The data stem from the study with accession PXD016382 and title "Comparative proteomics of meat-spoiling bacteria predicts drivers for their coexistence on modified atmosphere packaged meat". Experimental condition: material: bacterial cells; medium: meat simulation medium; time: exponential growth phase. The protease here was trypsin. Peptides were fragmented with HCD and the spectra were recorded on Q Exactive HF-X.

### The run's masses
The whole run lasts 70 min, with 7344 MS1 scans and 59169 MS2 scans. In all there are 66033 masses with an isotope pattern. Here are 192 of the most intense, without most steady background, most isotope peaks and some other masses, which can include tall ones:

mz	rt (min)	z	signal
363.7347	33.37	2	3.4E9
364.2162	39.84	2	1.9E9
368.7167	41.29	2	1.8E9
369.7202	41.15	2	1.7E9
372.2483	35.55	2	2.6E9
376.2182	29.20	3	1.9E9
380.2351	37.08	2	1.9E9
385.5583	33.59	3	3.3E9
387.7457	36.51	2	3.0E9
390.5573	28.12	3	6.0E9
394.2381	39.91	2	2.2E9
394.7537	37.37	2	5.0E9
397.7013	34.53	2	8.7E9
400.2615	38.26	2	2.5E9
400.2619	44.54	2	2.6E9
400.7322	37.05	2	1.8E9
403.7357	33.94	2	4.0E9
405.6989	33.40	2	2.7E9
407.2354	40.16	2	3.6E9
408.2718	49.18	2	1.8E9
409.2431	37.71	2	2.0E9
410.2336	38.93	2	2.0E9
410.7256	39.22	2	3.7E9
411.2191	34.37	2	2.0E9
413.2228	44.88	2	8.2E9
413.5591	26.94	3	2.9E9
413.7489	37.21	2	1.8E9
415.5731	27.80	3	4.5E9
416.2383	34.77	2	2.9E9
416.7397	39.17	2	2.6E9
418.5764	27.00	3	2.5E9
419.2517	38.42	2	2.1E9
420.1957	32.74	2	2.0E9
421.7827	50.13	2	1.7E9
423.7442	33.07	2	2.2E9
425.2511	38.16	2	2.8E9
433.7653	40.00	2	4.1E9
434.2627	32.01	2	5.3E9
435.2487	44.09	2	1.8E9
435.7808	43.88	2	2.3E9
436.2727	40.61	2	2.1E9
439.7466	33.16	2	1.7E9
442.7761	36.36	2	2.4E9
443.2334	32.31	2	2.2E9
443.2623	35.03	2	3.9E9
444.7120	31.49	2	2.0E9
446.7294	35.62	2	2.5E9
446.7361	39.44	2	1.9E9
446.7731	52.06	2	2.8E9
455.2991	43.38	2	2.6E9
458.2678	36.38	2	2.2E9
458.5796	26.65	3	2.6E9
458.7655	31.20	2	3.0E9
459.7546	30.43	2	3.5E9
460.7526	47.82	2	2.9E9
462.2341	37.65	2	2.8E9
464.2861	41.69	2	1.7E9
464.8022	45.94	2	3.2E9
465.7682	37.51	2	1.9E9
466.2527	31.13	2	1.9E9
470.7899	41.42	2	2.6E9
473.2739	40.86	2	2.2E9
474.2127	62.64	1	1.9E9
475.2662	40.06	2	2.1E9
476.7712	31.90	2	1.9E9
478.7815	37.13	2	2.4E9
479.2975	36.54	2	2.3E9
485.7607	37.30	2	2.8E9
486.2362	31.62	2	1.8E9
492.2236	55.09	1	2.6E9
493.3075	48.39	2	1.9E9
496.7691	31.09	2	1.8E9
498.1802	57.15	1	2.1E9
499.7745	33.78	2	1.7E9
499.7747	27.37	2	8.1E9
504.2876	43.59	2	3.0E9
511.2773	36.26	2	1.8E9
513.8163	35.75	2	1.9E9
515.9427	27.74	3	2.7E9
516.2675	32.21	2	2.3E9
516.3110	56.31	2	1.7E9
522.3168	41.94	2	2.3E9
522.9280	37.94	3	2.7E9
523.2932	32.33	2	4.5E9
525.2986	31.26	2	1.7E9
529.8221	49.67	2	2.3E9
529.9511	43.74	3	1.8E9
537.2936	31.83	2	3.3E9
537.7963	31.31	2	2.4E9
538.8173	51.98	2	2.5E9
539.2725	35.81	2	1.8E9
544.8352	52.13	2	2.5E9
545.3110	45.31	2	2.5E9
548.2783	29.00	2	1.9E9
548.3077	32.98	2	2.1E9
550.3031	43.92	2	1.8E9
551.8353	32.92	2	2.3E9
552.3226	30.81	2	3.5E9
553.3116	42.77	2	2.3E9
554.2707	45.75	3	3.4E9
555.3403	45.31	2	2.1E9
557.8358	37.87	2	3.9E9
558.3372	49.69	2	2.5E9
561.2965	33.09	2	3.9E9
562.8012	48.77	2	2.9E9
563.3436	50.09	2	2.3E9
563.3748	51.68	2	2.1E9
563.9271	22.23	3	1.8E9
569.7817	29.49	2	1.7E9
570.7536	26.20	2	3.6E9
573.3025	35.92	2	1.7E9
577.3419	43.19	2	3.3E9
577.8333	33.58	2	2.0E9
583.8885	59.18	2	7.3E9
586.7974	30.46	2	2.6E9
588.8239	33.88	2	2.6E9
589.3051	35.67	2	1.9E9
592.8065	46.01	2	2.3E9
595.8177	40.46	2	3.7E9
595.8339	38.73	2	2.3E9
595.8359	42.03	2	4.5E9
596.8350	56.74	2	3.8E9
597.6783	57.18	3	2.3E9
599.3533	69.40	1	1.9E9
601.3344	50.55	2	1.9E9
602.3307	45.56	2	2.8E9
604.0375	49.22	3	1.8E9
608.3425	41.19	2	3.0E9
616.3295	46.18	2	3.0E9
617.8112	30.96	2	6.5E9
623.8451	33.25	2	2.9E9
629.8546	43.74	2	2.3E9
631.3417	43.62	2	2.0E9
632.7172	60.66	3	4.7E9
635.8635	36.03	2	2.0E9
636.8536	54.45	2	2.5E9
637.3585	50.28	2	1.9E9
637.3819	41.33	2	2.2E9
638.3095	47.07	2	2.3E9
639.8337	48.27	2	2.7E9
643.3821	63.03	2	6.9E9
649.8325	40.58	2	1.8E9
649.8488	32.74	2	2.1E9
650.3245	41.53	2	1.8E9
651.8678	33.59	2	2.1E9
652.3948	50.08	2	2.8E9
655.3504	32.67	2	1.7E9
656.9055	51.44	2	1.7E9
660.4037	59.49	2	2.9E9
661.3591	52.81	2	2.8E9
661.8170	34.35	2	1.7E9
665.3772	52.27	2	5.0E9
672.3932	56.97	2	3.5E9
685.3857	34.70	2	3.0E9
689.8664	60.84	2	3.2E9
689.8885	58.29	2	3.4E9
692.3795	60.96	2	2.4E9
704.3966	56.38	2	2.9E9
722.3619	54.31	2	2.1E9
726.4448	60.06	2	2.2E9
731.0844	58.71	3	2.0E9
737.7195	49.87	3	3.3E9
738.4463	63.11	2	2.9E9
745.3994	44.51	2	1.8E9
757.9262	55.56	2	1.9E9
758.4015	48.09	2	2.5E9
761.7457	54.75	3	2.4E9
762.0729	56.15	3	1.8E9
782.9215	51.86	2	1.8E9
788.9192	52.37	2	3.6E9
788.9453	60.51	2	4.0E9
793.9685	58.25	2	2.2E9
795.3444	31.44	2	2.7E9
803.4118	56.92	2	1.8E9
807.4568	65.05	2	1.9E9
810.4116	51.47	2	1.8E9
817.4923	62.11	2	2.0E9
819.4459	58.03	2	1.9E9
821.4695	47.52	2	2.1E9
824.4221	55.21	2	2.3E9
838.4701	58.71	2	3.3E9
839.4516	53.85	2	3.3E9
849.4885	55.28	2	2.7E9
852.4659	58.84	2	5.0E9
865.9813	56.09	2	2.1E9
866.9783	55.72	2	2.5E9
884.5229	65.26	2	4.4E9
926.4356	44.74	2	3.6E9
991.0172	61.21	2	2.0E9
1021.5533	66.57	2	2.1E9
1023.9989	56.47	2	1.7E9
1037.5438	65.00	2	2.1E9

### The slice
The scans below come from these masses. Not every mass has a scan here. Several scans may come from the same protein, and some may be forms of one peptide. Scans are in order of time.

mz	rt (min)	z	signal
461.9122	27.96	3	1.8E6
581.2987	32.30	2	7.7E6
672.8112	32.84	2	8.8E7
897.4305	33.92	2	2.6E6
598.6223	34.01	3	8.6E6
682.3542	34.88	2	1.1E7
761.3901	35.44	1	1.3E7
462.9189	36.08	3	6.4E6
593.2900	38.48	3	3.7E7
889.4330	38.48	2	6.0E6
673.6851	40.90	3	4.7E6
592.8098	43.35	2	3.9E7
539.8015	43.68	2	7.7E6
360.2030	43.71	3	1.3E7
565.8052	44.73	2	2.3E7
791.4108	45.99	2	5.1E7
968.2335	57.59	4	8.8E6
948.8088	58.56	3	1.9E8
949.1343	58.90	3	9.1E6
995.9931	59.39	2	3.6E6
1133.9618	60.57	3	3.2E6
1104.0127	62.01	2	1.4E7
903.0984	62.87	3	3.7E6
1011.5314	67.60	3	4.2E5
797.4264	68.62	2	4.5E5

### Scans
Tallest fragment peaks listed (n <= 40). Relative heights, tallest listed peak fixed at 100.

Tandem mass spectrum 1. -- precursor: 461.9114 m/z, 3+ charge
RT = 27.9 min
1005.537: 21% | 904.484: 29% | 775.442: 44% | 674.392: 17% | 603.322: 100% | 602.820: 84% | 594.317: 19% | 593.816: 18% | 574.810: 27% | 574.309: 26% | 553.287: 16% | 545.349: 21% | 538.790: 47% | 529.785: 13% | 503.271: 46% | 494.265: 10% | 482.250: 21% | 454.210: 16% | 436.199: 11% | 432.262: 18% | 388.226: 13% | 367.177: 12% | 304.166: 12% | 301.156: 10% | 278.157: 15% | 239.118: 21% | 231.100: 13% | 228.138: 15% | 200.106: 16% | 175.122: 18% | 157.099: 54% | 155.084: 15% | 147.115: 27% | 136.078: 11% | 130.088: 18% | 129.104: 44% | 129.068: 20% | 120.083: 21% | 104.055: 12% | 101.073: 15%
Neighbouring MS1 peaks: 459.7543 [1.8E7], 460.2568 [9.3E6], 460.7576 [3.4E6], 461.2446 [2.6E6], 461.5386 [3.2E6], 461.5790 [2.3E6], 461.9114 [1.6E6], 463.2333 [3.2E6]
Top candidate: TYNTELLDTVSK
ID confidence: fairly confident
Peak annotations:
130.088: y1-NH3
136.078: immonium Y
147.115: y1
388.226: y7(2+)
494.265: y9-H2O(2+)
503.271: y9(2+)
775.442: y7
904.484: y8
1005.537: y9

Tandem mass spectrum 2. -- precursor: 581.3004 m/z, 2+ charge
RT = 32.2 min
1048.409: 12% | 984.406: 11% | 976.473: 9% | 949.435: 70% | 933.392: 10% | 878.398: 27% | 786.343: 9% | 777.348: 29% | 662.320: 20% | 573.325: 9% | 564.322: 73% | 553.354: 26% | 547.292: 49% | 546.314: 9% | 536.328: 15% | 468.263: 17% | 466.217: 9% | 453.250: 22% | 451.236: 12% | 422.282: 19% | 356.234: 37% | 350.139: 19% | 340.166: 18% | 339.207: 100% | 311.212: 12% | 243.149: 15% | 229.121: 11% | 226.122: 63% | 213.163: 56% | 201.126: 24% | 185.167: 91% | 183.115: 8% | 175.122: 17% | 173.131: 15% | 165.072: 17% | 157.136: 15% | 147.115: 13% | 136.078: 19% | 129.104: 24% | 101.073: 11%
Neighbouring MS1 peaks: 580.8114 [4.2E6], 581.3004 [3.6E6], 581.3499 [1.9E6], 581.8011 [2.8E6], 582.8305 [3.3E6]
Top candidate: IVATN(deam)DGSLDR
ID confidence: confident
Peak annotations:
175.122: y1
185.167: a2
213.163: b2
466.217: y9-H2O(2+)
547.292: y5
662.320: y6
777.348: y7
878.398: y8
949.435: y9

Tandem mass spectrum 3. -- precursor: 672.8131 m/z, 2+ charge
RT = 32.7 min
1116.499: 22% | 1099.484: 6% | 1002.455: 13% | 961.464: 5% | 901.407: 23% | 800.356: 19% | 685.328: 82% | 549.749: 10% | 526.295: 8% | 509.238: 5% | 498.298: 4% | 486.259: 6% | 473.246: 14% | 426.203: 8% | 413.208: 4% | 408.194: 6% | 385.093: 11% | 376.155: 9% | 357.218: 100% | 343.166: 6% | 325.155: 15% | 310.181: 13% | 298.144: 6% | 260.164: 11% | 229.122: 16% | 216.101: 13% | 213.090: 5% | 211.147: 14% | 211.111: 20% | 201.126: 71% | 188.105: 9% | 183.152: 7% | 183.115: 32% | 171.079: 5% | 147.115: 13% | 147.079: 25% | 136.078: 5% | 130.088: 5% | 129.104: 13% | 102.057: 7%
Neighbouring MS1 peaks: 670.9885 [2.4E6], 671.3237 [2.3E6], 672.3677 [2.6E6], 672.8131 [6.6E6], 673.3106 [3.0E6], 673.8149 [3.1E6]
Top candidate: EVNTTDPDYYK
ID confidence: confident
Peak annotations:
102.057: a1
129.104: y1-H2O
130.088: y1-NH3
136.078: immonium Y
147.115: y1
188.105: internal NT-CO
201.126: a2
211.111: b2-H2O
213.090: internal DP
216.101: internal NT
229.122: b2
310.181: y2
325.155: b3-H2O
343.166: b3
376.155: internal PDY
426.203: b4-H2O
473.246: y3
549.749: y9-H2O(2+)
685.328: y5
800.356: y6
901.407: y7
1002.455: y8
1116.499: y9

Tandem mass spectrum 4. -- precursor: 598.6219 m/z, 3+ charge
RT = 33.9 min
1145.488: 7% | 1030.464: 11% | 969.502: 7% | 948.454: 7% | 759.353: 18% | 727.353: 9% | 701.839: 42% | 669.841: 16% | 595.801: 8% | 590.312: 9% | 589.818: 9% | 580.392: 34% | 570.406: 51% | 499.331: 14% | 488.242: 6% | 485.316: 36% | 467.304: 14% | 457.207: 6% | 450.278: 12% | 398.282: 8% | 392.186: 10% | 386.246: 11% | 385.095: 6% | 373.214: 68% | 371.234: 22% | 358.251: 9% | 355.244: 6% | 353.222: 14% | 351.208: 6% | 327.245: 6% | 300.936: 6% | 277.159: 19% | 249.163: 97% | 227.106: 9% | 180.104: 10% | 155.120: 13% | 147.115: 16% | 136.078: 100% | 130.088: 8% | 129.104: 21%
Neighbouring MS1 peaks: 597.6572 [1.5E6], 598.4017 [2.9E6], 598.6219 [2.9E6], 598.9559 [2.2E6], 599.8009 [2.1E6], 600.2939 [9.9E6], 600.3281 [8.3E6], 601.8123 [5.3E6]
Top candidate: YIDPDNKEM(ox)LADPEK
ID confidence: fairly confident
Peak annotations:
129.104: y1-H2O
130.088: y1-NH3
136.078: immonium Y
147.115: y1
227.106: internal PE
249.163: a2
277.159: b2
373.214: y3
392.186: b3
488.242: y4
595.801: y10(2+)
669.841: y12-CH4SO(2+)
701.839: y12(2+)
727.353: y13-CH4SO(2+)
759.353: y13(2+)
948.454: y8

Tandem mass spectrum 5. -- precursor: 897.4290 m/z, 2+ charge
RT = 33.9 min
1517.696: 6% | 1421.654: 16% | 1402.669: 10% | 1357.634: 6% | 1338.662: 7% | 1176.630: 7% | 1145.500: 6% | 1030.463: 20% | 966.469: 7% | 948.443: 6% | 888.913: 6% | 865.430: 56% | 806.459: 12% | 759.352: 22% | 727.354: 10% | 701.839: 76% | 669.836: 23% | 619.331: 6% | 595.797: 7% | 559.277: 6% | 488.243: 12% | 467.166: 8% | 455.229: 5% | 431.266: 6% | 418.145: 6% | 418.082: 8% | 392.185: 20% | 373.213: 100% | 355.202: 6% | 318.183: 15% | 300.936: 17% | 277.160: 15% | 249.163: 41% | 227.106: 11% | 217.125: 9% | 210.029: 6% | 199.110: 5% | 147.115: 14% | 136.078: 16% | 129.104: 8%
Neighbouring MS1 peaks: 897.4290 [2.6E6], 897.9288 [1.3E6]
Same neutral mass as scan 4, in a different charge state and at about the same time. The peaks in common include that scan's b3, y1, y3, y4, y8, y10(2+), y12(2+) and y13(2+).
Top candidate: YIDPDNKEM(ox)LADPEK
ID confidence: confident
Peak annotations:
129.104: y1-H2O
136.078: immonium Y
147.115: y1
199.110: internal PE-CO
227.106: internal PE
249.163: a2
277.160: b2
355.202: y3-H2O
373.213: y3
392.185: b3
455.229: internal PDNK
488.243: y4
559.277: y5
595.797: y10(2+)
669.836: y12-CH4SO(2+)
701.839: y12(2+)
727.354: y13-CH4SO(2+)
759.352: y13(2+)
865.430: parent-CH4SO(2+)
888.913: parent-NH3(2+)
948.443: y8
1338.662: y12-CH4SO
1402.669: y12
1421.654: b12
1517.696: y13

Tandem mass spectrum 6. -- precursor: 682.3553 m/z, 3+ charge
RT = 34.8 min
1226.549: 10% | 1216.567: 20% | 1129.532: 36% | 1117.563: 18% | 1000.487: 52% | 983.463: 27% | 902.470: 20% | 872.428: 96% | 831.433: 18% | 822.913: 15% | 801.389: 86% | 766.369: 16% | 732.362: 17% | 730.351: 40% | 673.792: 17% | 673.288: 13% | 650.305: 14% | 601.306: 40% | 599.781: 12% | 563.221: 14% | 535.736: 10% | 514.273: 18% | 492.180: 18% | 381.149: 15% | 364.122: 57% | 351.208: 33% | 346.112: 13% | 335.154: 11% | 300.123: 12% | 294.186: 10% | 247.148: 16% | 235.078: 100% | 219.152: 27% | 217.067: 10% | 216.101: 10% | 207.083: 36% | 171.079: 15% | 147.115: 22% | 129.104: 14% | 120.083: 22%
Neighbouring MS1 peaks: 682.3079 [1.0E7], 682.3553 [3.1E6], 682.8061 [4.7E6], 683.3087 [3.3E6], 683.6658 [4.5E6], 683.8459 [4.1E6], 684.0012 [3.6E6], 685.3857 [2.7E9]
Top candidate: no reliable match

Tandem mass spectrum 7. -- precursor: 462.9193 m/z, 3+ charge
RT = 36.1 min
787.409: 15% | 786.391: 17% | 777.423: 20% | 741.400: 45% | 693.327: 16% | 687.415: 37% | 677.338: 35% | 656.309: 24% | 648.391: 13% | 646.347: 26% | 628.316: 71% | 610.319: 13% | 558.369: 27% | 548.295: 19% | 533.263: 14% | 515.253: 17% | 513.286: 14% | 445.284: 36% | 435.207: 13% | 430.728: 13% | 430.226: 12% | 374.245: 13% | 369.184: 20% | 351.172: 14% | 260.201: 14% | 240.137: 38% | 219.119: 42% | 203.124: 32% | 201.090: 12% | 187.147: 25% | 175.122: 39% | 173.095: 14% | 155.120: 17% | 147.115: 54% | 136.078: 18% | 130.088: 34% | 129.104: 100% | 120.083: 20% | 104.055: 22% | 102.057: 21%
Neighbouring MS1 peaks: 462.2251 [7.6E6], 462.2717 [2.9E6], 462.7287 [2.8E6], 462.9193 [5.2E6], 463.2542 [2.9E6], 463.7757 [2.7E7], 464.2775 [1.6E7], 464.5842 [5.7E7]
Top candidate: KDTSTILHETNK
ID confidence: fairly confident
Peak annotations:
102.057: immonium E
129.104: y1-H2O
130.088: y1-NH3
147.115: y1
173.095: b3(2+)
515.253: b5-H2O
533.263: b5
628.316: y5
646.347: b6
741.400: y6

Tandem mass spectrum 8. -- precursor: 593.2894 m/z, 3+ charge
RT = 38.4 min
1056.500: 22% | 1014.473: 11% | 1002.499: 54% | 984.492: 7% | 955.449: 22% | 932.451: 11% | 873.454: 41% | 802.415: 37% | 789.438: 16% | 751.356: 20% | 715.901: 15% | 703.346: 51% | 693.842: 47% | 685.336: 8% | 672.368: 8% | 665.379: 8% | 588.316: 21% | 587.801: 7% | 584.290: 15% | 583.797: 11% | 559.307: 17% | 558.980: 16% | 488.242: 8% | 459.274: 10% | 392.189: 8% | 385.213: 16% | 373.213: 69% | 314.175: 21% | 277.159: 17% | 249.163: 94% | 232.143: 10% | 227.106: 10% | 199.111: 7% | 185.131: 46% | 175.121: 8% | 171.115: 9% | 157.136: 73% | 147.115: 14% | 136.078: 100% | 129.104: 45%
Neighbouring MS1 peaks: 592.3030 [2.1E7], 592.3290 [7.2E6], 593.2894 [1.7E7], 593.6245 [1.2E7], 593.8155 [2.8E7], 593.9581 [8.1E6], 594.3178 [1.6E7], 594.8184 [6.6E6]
Against scan 5, this peptide measures about 16.00 Da lighter. Shared peaks include scan 5's b2, b3, y1, y3 and y4. Moved by the same mass, divided by the ion's charge: that scan's y8 to 932.451, y10(2+) to 587.801, y12(2+) to 693.842, y13(2+) to 751.356.
Top candidate: YIDPDNKEMLADPEK
ID confidence: confident
Peak annotations:
129.104: y1-H2O
136.078: immonium Y
147.115: y1
249.163: a2
277.159: b2
373.213: y3
392.189: b3
488.242: y4
587.801: y10(2+)
672.368: y6
693.842: y12(2+)
751.356: y13(2+)
932.451: y8

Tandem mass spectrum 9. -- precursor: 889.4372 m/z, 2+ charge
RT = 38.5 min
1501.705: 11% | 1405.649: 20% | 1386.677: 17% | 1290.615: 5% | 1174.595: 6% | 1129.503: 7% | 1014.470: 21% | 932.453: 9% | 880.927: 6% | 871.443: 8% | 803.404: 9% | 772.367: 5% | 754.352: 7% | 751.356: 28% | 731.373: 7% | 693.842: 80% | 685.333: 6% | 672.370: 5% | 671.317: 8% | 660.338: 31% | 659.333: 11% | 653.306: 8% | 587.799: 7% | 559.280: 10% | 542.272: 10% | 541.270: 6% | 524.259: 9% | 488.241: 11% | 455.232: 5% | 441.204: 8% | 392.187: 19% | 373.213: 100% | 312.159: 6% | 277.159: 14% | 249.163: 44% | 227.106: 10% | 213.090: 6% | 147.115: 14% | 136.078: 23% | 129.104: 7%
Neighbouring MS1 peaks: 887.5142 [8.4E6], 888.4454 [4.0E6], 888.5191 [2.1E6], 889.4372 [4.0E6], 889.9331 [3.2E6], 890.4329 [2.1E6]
The same neutral mass as scan 8, in a different charge state and at about the same time. Recurring here: scan 8's y1, y3, y4, y6, y8, y10(2+), y12(2+) and y13(2+).
Top candidate: YIDPDNKEMLADPEK
ID confidence: fairly confident
Peak annotations:
129.104: y1-H2O
136.078: immonium Y
147.115: y1
213.090: internal DP
227.106: internal PE
249.163: a2
277.159: b2
373.213: y3
392.187: b3
441.204: internal IDPD
455.232: internal PDNK
488.241: y4
541.270: y5-H2O
559.280: y5
587.799: y10(2+)
672.370: y6
685.333: y12-NH3(2+)
693.842: y12(2+)
751.356: y13(2+)
803.404: y7
932.453: y8
1174.595: y10
1290.615: b11
1386.677: y12
1405.649: b12
1501.705: y13

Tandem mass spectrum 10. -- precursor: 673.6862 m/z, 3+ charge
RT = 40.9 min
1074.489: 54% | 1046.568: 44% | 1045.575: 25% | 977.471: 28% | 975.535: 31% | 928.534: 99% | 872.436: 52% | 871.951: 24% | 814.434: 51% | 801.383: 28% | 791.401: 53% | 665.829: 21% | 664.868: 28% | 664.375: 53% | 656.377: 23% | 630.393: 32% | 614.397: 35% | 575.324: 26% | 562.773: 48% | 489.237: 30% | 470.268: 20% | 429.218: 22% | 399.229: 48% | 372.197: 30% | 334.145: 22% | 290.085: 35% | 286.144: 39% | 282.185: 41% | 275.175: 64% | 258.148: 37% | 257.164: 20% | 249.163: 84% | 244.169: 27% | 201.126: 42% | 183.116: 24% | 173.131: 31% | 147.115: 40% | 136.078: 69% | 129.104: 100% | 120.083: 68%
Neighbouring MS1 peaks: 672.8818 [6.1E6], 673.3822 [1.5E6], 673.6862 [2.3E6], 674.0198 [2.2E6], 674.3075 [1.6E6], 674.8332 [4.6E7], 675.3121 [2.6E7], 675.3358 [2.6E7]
Compared with scan 9, the neutral mass is about 241.18 Da heavier. Recurring here: scan 9's y1. Shifted by that mass, divided by the ion's charge: that scan's y3 to 614.397 (y5 here), y12(2+) to 814.434 (y14(2+) here), y13(2+) to 871.951 (y15(2+) here).
Top candidate: YIDPDNKEMLADPEKLK
ID confidence: fairly confident
Peak annotations:
129.104: y1-H2O
136.078: immonium Y
147.115: y1
249.163: a2
489.237: b4
614.397: y5
814.434: y14(2+)
871.951: y15(2+)

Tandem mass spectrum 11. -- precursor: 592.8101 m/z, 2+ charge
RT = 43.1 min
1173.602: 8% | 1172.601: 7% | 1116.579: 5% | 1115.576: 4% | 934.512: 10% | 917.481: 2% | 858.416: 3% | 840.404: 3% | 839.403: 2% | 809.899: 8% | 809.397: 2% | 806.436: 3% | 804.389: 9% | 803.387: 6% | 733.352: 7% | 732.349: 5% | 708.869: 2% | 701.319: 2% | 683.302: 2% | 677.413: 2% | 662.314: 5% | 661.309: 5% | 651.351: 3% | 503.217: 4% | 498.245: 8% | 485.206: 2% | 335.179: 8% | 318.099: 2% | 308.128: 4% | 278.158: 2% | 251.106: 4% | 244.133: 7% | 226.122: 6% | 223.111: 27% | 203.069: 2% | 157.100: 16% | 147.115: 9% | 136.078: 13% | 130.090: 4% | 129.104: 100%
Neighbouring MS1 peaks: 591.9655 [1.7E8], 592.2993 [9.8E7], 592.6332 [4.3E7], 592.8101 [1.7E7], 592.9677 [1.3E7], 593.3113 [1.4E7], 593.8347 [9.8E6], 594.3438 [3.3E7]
Top candidate: SYGAEVNFAVK
ID confidence: fairly confident
Peak annotations:
129.104: y1-H2O
130.090: y1-NH3
136.078: immonium Y
147.115: y1
223.111: a2
251.106: b2
308.128: b3
677.413: y6
917.481: y9-NH3
934.512: y9
Likely co-fragmented peptide: GVSDDKGPTIAAYYGMK, 3+, precursor 591.63. Ions: b2 157.100, b3 244.133, y2 278.158, y3 335.179, y4 498.245, y5 661.309, y6 732.349, y7 803.387

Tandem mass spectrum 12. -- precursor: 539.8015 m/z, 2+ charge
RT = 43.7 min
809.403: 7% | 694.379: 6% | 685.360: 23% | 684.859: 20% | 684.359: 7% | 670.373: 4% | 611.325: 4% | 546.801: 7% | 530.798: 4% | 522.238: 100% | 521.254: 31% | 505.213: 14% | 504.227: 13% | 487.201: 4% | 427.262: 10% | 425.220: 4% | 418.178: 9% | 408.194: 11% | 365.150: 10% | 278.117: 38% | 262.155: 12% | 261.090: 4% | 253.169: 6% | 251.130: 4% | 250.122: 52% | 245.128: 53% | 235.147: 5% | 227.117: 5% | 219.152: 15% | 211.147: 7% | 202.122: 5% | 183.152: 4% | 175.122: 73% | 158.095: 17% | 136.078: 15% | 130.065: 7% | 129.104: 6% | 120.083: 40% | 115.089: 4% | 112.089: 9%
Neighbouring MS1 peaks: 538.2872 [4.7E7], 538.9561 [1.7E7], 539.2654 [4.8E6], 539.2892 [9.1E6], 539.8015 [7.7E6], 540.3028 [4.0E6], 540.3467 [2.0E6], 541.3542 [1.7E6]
Top candidate: LRDWVFSR
ID confidence: confident
Peak annotations:
112.089: immonium R-NH3
120.083: immonium F
158.095: y1-NH3
175.122: y1
245.128: y2-NH3
253.169: b2-NH3
262.155: y2
530.798: parent-H2O(2+)
670.373: b5
694.379: y5
809.403: y6

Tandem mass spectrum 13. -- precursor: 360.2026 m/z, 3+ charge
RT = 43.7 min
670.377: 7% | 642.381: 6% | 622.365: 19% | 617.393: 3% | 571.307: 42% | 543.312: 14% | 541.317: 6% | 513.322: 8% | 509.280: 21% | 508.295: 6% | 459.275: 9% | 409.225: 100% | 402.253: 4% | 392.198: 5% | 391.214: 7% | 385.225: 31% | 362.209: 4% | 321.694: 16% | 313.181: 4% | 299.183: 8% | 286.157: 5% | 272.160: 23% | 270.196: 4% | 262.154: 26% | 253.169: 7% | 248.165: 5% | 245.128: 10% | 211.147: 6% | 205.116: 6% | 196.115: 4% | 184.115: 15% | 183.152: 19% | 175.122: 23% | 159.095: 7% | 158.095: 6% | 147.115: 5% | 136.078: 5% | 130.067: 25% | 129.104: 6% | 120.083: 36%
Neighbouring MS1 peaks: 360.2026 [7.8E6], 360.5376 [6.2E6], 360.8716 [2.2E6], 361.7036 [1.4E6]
Same neutral mass as scan 12, at another charge and at about the same time. Shared peaks include that scan's b5, y1 and y2.
Top candidate: LRDWVFSR
ID confidence: confident
Peak annotations:
120.083: immonium F
158.095: y1-NH3
159.095: immonium W
175.122: y1
205.116: y3(2+)
245.128: y2-NH3
253.169: b2-NH3
262.154: y2
270.196: b2
286.157: b4(2+)
385.225: b3
391.214: y3-H2O
392.198: y3-NH3
409.225: y3
508.295: y4
543.312: a4
571.307: b4
642.381: a5
670.377: b5

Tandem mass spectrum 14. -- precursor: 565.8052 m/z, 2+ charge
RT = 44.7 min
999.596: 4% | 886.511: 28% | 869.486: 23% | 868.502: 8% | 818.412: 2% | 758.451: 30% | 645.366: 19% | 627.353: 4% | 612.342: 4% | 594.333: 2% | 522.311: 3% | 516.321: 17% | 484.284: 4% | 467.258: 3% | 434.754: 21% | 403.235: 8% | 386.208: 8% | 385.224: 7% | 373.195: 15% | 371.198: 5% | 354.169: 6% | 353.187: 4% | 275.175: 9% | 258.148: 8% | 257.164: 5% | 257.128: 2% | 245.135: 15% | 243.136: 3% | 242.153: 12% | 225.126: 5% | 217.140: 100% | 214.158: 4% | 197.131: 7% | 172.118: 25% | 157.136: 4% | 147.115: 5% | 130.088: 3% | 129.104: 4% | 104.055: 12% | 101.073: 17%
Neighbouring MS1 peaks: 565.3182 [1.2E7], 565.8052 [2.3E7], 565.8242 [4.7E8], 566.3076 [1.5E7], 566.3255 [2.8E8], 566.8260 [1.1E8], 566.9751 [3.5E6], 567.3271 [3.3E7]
Top candidate: AIQWLEENK
ID confidence: fairly confident
Peak annotations:
130.088: y1-NH3
147.115: y1
157.136: a2
594.333: b5-H2O
612.342: b5
818.412: y6

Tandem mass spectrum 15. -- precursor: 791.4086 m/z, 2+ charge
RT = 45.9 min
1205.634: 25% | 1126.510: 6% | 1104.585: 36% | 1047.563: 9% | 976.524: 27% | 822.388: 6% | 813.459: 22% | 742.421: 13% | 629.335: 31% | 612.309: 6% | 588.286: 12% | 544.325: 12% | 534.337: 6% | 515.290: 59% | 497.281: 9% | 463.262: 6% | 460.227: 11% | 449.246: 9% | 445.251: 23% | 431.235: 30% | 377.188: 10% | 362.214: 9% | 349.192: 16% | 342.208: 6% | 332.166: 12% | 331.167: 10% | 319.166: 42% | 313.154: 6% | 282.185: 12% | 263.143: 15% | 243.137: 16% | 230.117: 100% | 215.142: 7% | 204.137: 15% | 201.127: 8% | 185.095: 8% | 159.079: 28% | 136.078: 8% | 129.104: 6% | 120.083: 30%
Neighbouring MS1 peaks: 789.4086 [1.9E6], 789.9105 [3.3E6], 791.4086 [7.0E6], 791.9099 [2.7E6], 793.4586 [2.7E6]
Top candidate: TGAFTGAYAINPVN(deam)GK
ID confidence: confident
Peak annotations:
120.083: immonium F
129.104: y1-H2O
136.078: immonium Y
159.079: b2
204.137: y2
230.117: b3
319.166: y3
349.192: a4
377.188: b4
460.227: b5-H2O
515.290: y5
588.286: b7-H2O
612.309: y6-NH3
629.335: y6
742.421: y7
813.459: y8
822.388: b9-H2O
976.524: y9
1047.563: y10
1104.585: y11
1205.634: y12

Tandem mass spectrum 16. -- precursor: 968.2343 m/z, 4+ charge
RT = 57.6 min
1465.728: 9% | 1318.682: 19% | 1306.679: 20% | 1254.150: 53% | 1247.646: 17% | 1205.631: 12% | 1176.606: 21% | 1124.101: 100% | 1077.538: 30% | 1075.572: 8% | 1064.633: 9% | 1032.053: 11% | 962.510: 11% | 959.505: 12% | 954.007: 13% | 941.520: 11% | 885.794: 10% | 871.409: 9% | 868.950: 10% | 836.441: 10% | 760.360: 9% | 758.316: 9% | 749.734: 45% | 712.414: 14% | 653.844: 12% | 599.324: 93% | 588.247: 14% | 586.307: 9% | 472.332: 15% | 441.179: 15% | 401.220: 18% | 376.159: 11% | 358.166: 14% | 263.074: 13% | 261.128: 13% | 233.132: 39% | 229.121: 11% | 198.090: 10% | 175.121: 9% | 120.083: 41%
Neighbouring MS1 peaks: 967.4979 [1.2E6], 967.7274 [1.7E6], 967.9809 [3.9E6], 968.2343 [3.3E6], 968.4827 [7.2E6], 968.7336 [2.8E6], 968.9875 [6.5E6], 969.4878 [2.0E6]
Top candidate: GGTAGNFYALDM(ox)FPYPSGVGLHVGHPEGYTATDILAR picked at isotope +2
ID confidence: fairly confident
Peak annotations:
120.083: immonium F
175.121: y1
198.090: b3-H2O
229.121: internal LD
233.132: internal PY-CO
261.128: internal PY
263.074: internal DM(ox)
376.159: internal LDM(ox)
441.179: b6-NH3
472.332: y4
588.247: b7-NH3
653.844: y12(2+)
749.734: y22(3+)
836.441: y24(3+)
868.950: y16(2+)
954.007: y18(2+)
1032.053: y20(2+)
1075.572: y21(2+)
1124.101: y22(2+)
1205.631: y23(2+)
1254.150: y24(2+)
1306.679: y12
1318.682: y25-H2O(2+)

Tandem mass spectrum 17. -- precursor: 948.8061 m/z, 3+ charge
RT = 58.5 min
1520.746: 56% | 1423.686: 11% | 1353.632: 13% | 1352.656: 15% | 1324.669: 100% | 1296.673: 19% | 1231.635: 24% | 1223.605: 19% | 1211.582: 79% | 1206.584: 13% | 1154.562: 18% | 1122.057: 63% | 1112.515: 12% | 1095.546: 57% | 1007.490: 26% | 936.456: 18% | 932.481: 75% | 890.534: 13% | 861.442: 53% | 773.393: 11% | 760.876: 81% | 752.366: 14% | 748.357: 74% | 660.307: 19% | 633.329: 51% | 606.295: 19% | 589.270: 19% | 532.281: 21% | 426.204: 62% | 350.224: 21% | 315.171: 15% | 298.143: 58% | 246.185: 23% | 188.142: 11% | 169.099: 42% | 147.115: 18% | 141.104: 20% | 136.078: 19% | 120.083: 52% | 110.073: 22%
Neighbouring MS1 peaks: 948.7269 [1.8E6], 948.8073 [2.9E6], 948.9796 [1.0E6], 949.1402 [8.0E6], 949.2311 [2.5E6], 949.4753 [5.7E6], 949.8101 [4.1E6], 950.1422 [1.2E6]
Top candidate: VLHPMGWDAFGLPAEQYAIDTGNDVK
ID confidence: confident
Peak annotations:
110.073: immonium H
120.083: immonium F
136.078: immonium Y
141.104: internal PA-CO
147.115: y1
169.099: internal PA
246.185: y2
298.143: internal PAE
350.224: b3
426.204: internal PAEQ
532.281: y5
589.270: internal PAEQY
606.295: b11(2+)
633.329: y6
660.307: internal PAEQYA
748.357: y7
752.366: y14-NH3(2+)
760.876: y14(2+)
861.442: y8
932.481: y9
936.456: b8
1007.490: b9
1095.546: y10
1154.562: b10
1206.584: y11-NH3
1211.582: b11
1223.605: y11
1296.673: a12
1324.669: b12
1352.656: y12
1423.686: y13
1520.746: y14

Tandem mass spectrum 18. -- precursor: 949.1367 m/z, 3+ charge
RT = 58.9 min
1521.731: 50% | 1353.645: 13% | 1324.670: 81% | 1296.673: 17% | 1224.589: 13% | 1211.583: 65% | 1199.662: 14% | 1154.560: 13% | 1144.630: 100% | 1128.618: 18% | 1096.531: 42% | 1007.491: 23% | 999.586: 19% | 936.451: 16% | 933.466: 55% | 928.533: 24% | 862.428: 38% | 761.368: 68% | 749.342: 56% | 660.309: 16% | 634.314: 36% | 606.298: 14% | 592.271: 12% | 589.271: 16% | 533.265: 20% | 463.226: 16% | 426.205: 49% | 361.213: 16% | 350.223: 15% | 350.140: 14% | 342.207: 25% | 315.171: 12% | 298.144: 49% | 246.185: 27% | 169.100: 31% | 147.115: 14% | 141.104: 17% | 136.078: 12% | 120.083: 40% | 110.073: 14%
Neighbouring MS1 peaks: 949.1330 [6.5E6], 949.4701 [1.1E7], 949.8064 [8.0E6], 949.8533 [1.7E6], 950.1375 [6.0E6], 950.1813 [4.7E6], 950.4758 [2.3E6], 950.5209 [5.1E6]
Compared with scan 17, this peptide measures about 0.99 Da heavier. Shared peaks include scan 17's b8, b9, b10, b11, b11(2+), b12, y1 and y2. Shifted by that mass: that scan's y5 to 533.265, y6 to 634.314, y7 to 749.342, y8 to 862.428, y9 to 933.466.
Top candidate: VLHPMGWDAFGLPAEQYAIDTGN(deam)DVK
ID confidence: confident
Peak annotations:
110.073: immonium H
120.083: immonium F
136.078: immonium Y
141.104: internal PA-CO
147.115: y1
169.100: internal PA
246.185: y2
298.144: internal PAE
350.223: b3
361.213: y3
426.205: internal PAEQ
463.226: internal YAID
533.265: y5
589.271: internal PAEQY
606.298: b11(2+)
634.314: y6
660.309: internal PAEQYA
749.342: y7
761.368: y14(2+)
862.428: y8
933.466: y9
936.451: b8
1007.491: b9
1096.531: y10
1154.560: b10
1211.583: b11
1224.589: y11
1296.673: a12
1324.670: b12
1353.645: y12
1521.731: y14

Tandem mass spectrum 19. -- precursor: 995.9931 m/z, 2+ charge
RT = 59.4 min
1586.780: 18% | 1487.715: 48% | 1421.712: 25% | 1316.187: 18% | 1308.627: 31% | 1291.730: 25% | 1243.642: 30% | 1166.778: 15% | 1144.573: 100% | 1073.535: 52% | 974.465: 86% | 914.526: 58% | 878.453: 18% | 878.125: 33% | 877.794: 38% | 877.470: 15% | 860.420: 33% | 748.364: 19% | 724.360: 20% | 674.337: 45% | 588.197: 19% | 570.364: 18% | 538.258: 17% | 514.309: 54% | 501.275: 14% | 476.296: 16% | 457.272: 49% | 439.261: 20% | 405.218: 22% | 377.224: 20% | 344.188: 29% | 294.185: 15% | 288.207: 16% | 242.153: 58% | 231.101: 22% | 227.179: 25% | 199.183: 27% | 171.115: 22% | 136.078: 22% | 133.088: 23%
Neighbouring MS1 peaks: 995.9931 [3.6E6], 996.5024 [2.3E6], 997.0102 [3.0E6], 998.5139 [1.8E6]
Top candidate: GLAYVDEVAVNWC(cam)PELR
ID confidence: fairly confident
Peak annotations:
136.078: immonium Y
171.115: b2
242.153: b3
288.207: y2
377.224: a4
405.218: b4
514.309: y4
674.337: y5
748.364: b7
860.420: y6
974.465: y7
1073.535: y8
1144.573: y9
1243.642: y10
1487.715: y12
1586.780: y13

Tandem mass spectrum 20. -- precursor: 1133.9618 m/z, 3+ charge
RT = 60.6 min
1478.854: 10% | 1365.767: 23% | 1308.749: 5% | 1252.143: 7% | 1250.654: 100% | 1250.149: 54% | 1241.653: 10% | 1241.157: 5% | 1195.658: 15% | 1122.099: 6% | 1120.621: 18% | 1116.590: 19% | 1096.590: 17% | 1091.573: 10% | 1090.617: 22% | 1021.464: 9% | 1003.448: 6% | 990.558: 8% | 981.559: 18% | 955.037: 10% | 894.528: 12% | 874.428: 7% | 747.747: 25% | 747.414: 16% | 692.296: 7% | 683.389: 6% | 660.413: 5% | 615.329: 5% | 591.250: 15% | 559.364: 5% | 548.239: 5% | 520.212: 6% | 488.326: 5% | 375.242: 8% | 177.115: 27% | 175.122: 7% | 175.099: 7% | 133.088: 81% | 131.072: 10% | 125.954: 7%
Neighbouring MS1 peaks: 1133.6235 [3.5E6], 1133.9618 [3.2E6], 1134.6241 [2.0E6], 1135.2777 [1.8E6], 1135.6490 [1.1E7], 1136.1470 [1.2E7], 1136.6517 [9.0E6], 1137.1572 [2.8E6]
Top candidate: VAEQGISVKITPAAIDVVASAGFDPEYGARPIR picked at isotope +2
ID confidence: tentative
Peak annotations:
175.122: y1
683.389: b14(2+)
1365.767: b14
1478.854: b15

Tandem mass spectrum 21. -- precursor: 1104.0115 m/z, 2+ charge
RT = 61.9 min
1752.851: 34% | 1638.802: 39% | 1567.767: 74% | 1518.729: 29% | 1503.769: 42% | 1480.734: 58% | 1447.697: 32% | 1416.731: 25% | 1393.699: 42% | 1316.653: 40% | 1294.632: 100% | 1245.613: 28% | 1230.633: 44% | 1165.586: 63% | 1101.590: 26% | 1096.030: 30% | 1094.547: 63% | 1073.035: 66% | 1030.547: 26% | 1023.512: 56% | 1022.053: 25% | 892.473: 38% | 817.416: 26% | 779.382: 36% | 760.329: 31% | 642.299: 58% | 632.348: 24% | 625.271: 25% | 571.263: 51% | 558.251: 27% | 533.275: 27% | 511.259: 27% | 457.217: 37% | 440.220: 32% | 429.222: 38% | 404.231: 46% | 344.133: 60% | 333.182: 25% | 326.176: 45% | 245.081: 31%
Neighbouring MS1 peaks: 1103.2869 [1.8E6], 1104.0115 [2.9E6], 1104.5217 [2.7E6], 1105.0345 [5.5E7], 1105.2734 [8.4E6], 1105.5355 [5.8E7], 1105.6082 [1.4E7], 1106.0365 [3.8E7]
Top candidate: DELEAMAMADEAIQENIADK
ID confidence: fairly confident
Peak annotations:
245.081: b2
333.182: y3
558.251: b5
760.329: b7
817.416: y7
1245.613: y11
1316.653: y12
1447.697: y13
1518.729: y14

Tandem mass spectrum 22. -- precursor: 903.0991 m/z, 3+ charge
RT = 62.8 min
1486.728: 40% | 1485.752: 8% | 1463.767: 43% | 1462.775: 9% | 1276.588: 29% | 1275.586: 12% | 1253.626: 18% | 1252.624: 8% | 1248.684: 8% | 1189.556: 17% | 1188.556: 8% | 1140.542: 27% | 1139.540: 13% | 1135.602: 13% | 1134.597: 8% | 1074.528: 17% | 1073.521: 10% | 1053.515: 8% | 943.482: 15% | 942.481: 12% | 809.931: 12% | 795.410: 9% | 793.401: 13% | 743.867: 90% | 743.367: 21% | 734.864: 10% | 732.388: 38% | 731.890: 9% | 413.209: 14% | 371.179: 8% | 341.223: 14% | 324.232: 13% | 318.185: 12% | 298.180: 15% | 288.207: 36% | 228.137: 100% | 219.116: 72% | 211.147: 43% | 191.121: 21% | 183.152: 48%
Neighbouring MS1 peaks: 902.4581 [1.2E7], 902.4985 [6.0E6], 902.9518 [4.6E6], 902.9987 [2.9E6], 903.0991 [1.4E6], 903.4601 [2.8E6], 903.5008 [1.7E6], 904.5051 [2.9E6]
Top candidate: no peptide assigned

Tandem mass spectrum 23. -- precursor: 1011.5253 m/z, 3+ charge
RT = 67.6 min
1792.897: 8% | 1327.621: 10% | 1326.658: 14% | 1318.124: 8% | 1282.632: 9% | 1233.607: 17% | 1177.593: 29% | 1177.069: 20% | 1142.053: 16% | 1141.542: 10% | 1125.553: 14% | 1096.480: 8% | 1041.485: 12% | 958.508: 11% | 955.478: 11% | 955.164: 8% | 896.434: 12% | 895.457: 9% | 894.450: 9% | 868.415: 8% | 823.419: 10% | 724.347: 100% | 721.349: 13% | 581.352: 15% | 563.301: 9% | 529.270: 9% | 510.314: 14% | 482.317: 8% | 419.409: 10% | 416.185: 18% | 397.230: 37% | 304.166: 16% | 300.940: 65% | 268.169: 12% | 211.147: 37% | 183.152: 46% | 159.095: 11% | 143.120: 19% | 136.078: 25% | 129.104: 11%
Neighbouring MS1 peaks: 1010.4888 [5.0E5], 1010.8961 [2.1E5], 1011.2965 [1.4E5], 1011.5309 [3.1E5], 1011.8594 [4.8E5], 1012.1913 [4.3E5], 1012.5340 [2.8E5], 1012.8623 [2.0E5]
Top candidate: AVPIWIADYVLSTYGTGAIM(ox)AVPAHDER
ID confidence: fairly confident
Peak annotations:
136.078: immonium Y
143.120: a2
159.095: immonium W
183.152: internal PI-CO
211.147: internal PI
268.169: b3
304.166: y2
397.230: internal PIW
510.314: internal PIWI
581.352: internal PIWIA
724.347: y6
823.419: y7
894.450: y8
895.457: y8 13C
896.434: y17(2+)
1041.485: y9
1141.542: y21(2+)
1142.053: y21(2+) 13C
1177.069: y22(2+)
1233.607: y23(2+)
1282.632: y12
1318.124: y24-NH3(2+)
1326.658: y24(2+)

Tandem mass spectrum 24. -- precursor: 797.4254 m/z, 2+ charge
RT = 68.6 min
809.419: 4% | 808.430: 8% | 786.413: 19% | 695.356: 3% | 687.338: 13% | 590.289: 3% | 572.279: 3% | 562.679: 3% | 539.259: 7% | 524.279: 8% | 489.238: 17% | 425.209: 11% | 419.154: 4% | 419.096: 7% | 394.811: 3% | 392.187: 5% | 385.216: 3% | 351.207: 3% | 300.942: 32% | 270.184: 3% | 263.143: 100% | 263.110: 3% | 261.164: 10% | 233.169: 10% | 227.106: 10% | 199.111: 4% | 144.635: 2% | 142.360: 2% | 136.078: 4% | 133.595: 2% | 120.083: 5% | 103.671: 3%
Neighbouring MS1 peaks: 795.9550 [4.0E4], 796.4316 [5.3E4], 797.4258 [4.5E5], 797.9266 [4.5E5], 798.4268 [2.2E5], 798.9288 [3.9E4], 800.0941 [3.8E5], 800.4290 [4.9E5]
Top candidate: FLYDIGVVPTPEPF
ID confidence: confident
Peak annotations:
120.083: immonium F
136.078: immonium Y
199.111: internal PT
227.106: internal PE
233.169: a2
261.164: b2
263.143: y2
270.184: internal IGV
385.216: internal DIGV
392.187: y3
425.209: internal PTPE
489.238: y4
539.259: b4
572.279: y5-H2O
590.289: y5
687.338: y6
786.413: y7
808.430: b7

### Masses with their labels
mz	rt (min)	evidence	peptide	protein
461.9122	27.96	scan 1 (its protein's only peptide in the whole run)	TYNTELLDTVSK	Heptaprenyl diphosphate synthase component II (A0A9Q3SXP7) (rests on one peptide)
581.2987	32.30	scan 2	IVATN(deam)DGSLDR	leuS
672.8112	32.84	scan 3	EVNTTDPDYYK	leuS
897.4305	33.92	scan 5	YIDPDNKEM(ox)LADPEK	leuS
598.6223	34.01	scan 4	YIDPDNKEM(ox)LADPEK	leuS
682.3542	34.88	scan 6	unknown	-
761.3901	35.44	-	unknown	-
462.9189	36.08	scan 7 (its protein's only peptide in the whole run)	KDTSTILHETNK	DUF916 and DUF3324 domain-containing protein (A0AAW9KA96) (rests on one peptide)
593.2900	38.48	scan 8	YIDPDNKEMLADPEK	leuS
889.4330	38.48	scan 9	YIDPDNKEMLADPEK	leuS
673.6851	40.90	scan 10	YIDPDNKEMLADPEKLK	leuS
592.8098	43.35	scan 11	SYGAEVNFAVK	leuS
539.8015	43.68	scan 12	LRDWVFSR	leuS
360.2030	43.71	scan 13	LRDWVFSR	leuS
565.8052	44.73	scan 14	AIQWLEENK	leuS
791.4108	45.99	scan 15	TGAFTGAYAINPVN(deam)GK	leuS
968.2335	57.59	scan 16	GGTAGNFYALDM(ox)FPYPSGVGLHVGHPEGYTATDILAR picked at isotope +2	leuS
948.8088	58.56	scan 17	VLHPMGWDAFGLPAEQYAIDTGNDVK	leuS
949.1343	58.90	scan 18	VLHPMGWDAFGLPAEQYAIDTGN(deam)DVK	leuS
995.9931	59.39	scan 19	GLAYVDEVAVNWC(cam)PELR	leuS
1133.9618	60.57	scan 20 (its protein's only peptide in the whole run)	VAEQGISVKITPAAIDVVASAGFDPEYGARPIR picked at isotope +2 (uncertain)	ATP-dependent Clp protease ATP-binding subunit (A0A9Q3SW81), if the peptide is right (rests on one peptide)
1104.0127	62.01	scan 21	DELEAMAMADEAIQENIADK	leuS
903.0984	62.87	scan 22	unknown	-
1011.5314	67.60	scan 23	AVPIWIADYVLSTYGTGAIM(ox)AVPAHDER	leuS
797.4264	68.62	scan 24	FLYDIGVVPTPEPF	leuS

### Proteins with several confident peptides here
- Scans 2, 3, 4, 5, 8, 9, 10, 11, 12, 13, 14, 15, 16, 17, 18, 19, 21, 23 and 24: 14 peptides of Leucine--tRNA ligase (leuS, A0A1D2L472). These scans cover residues 27-63, 72-97, 123-133, 146-162, 225-235, 301-344, 394-402, 412-419, 503-519, 547-560, 646-656 and 768-787 of its 805 residues.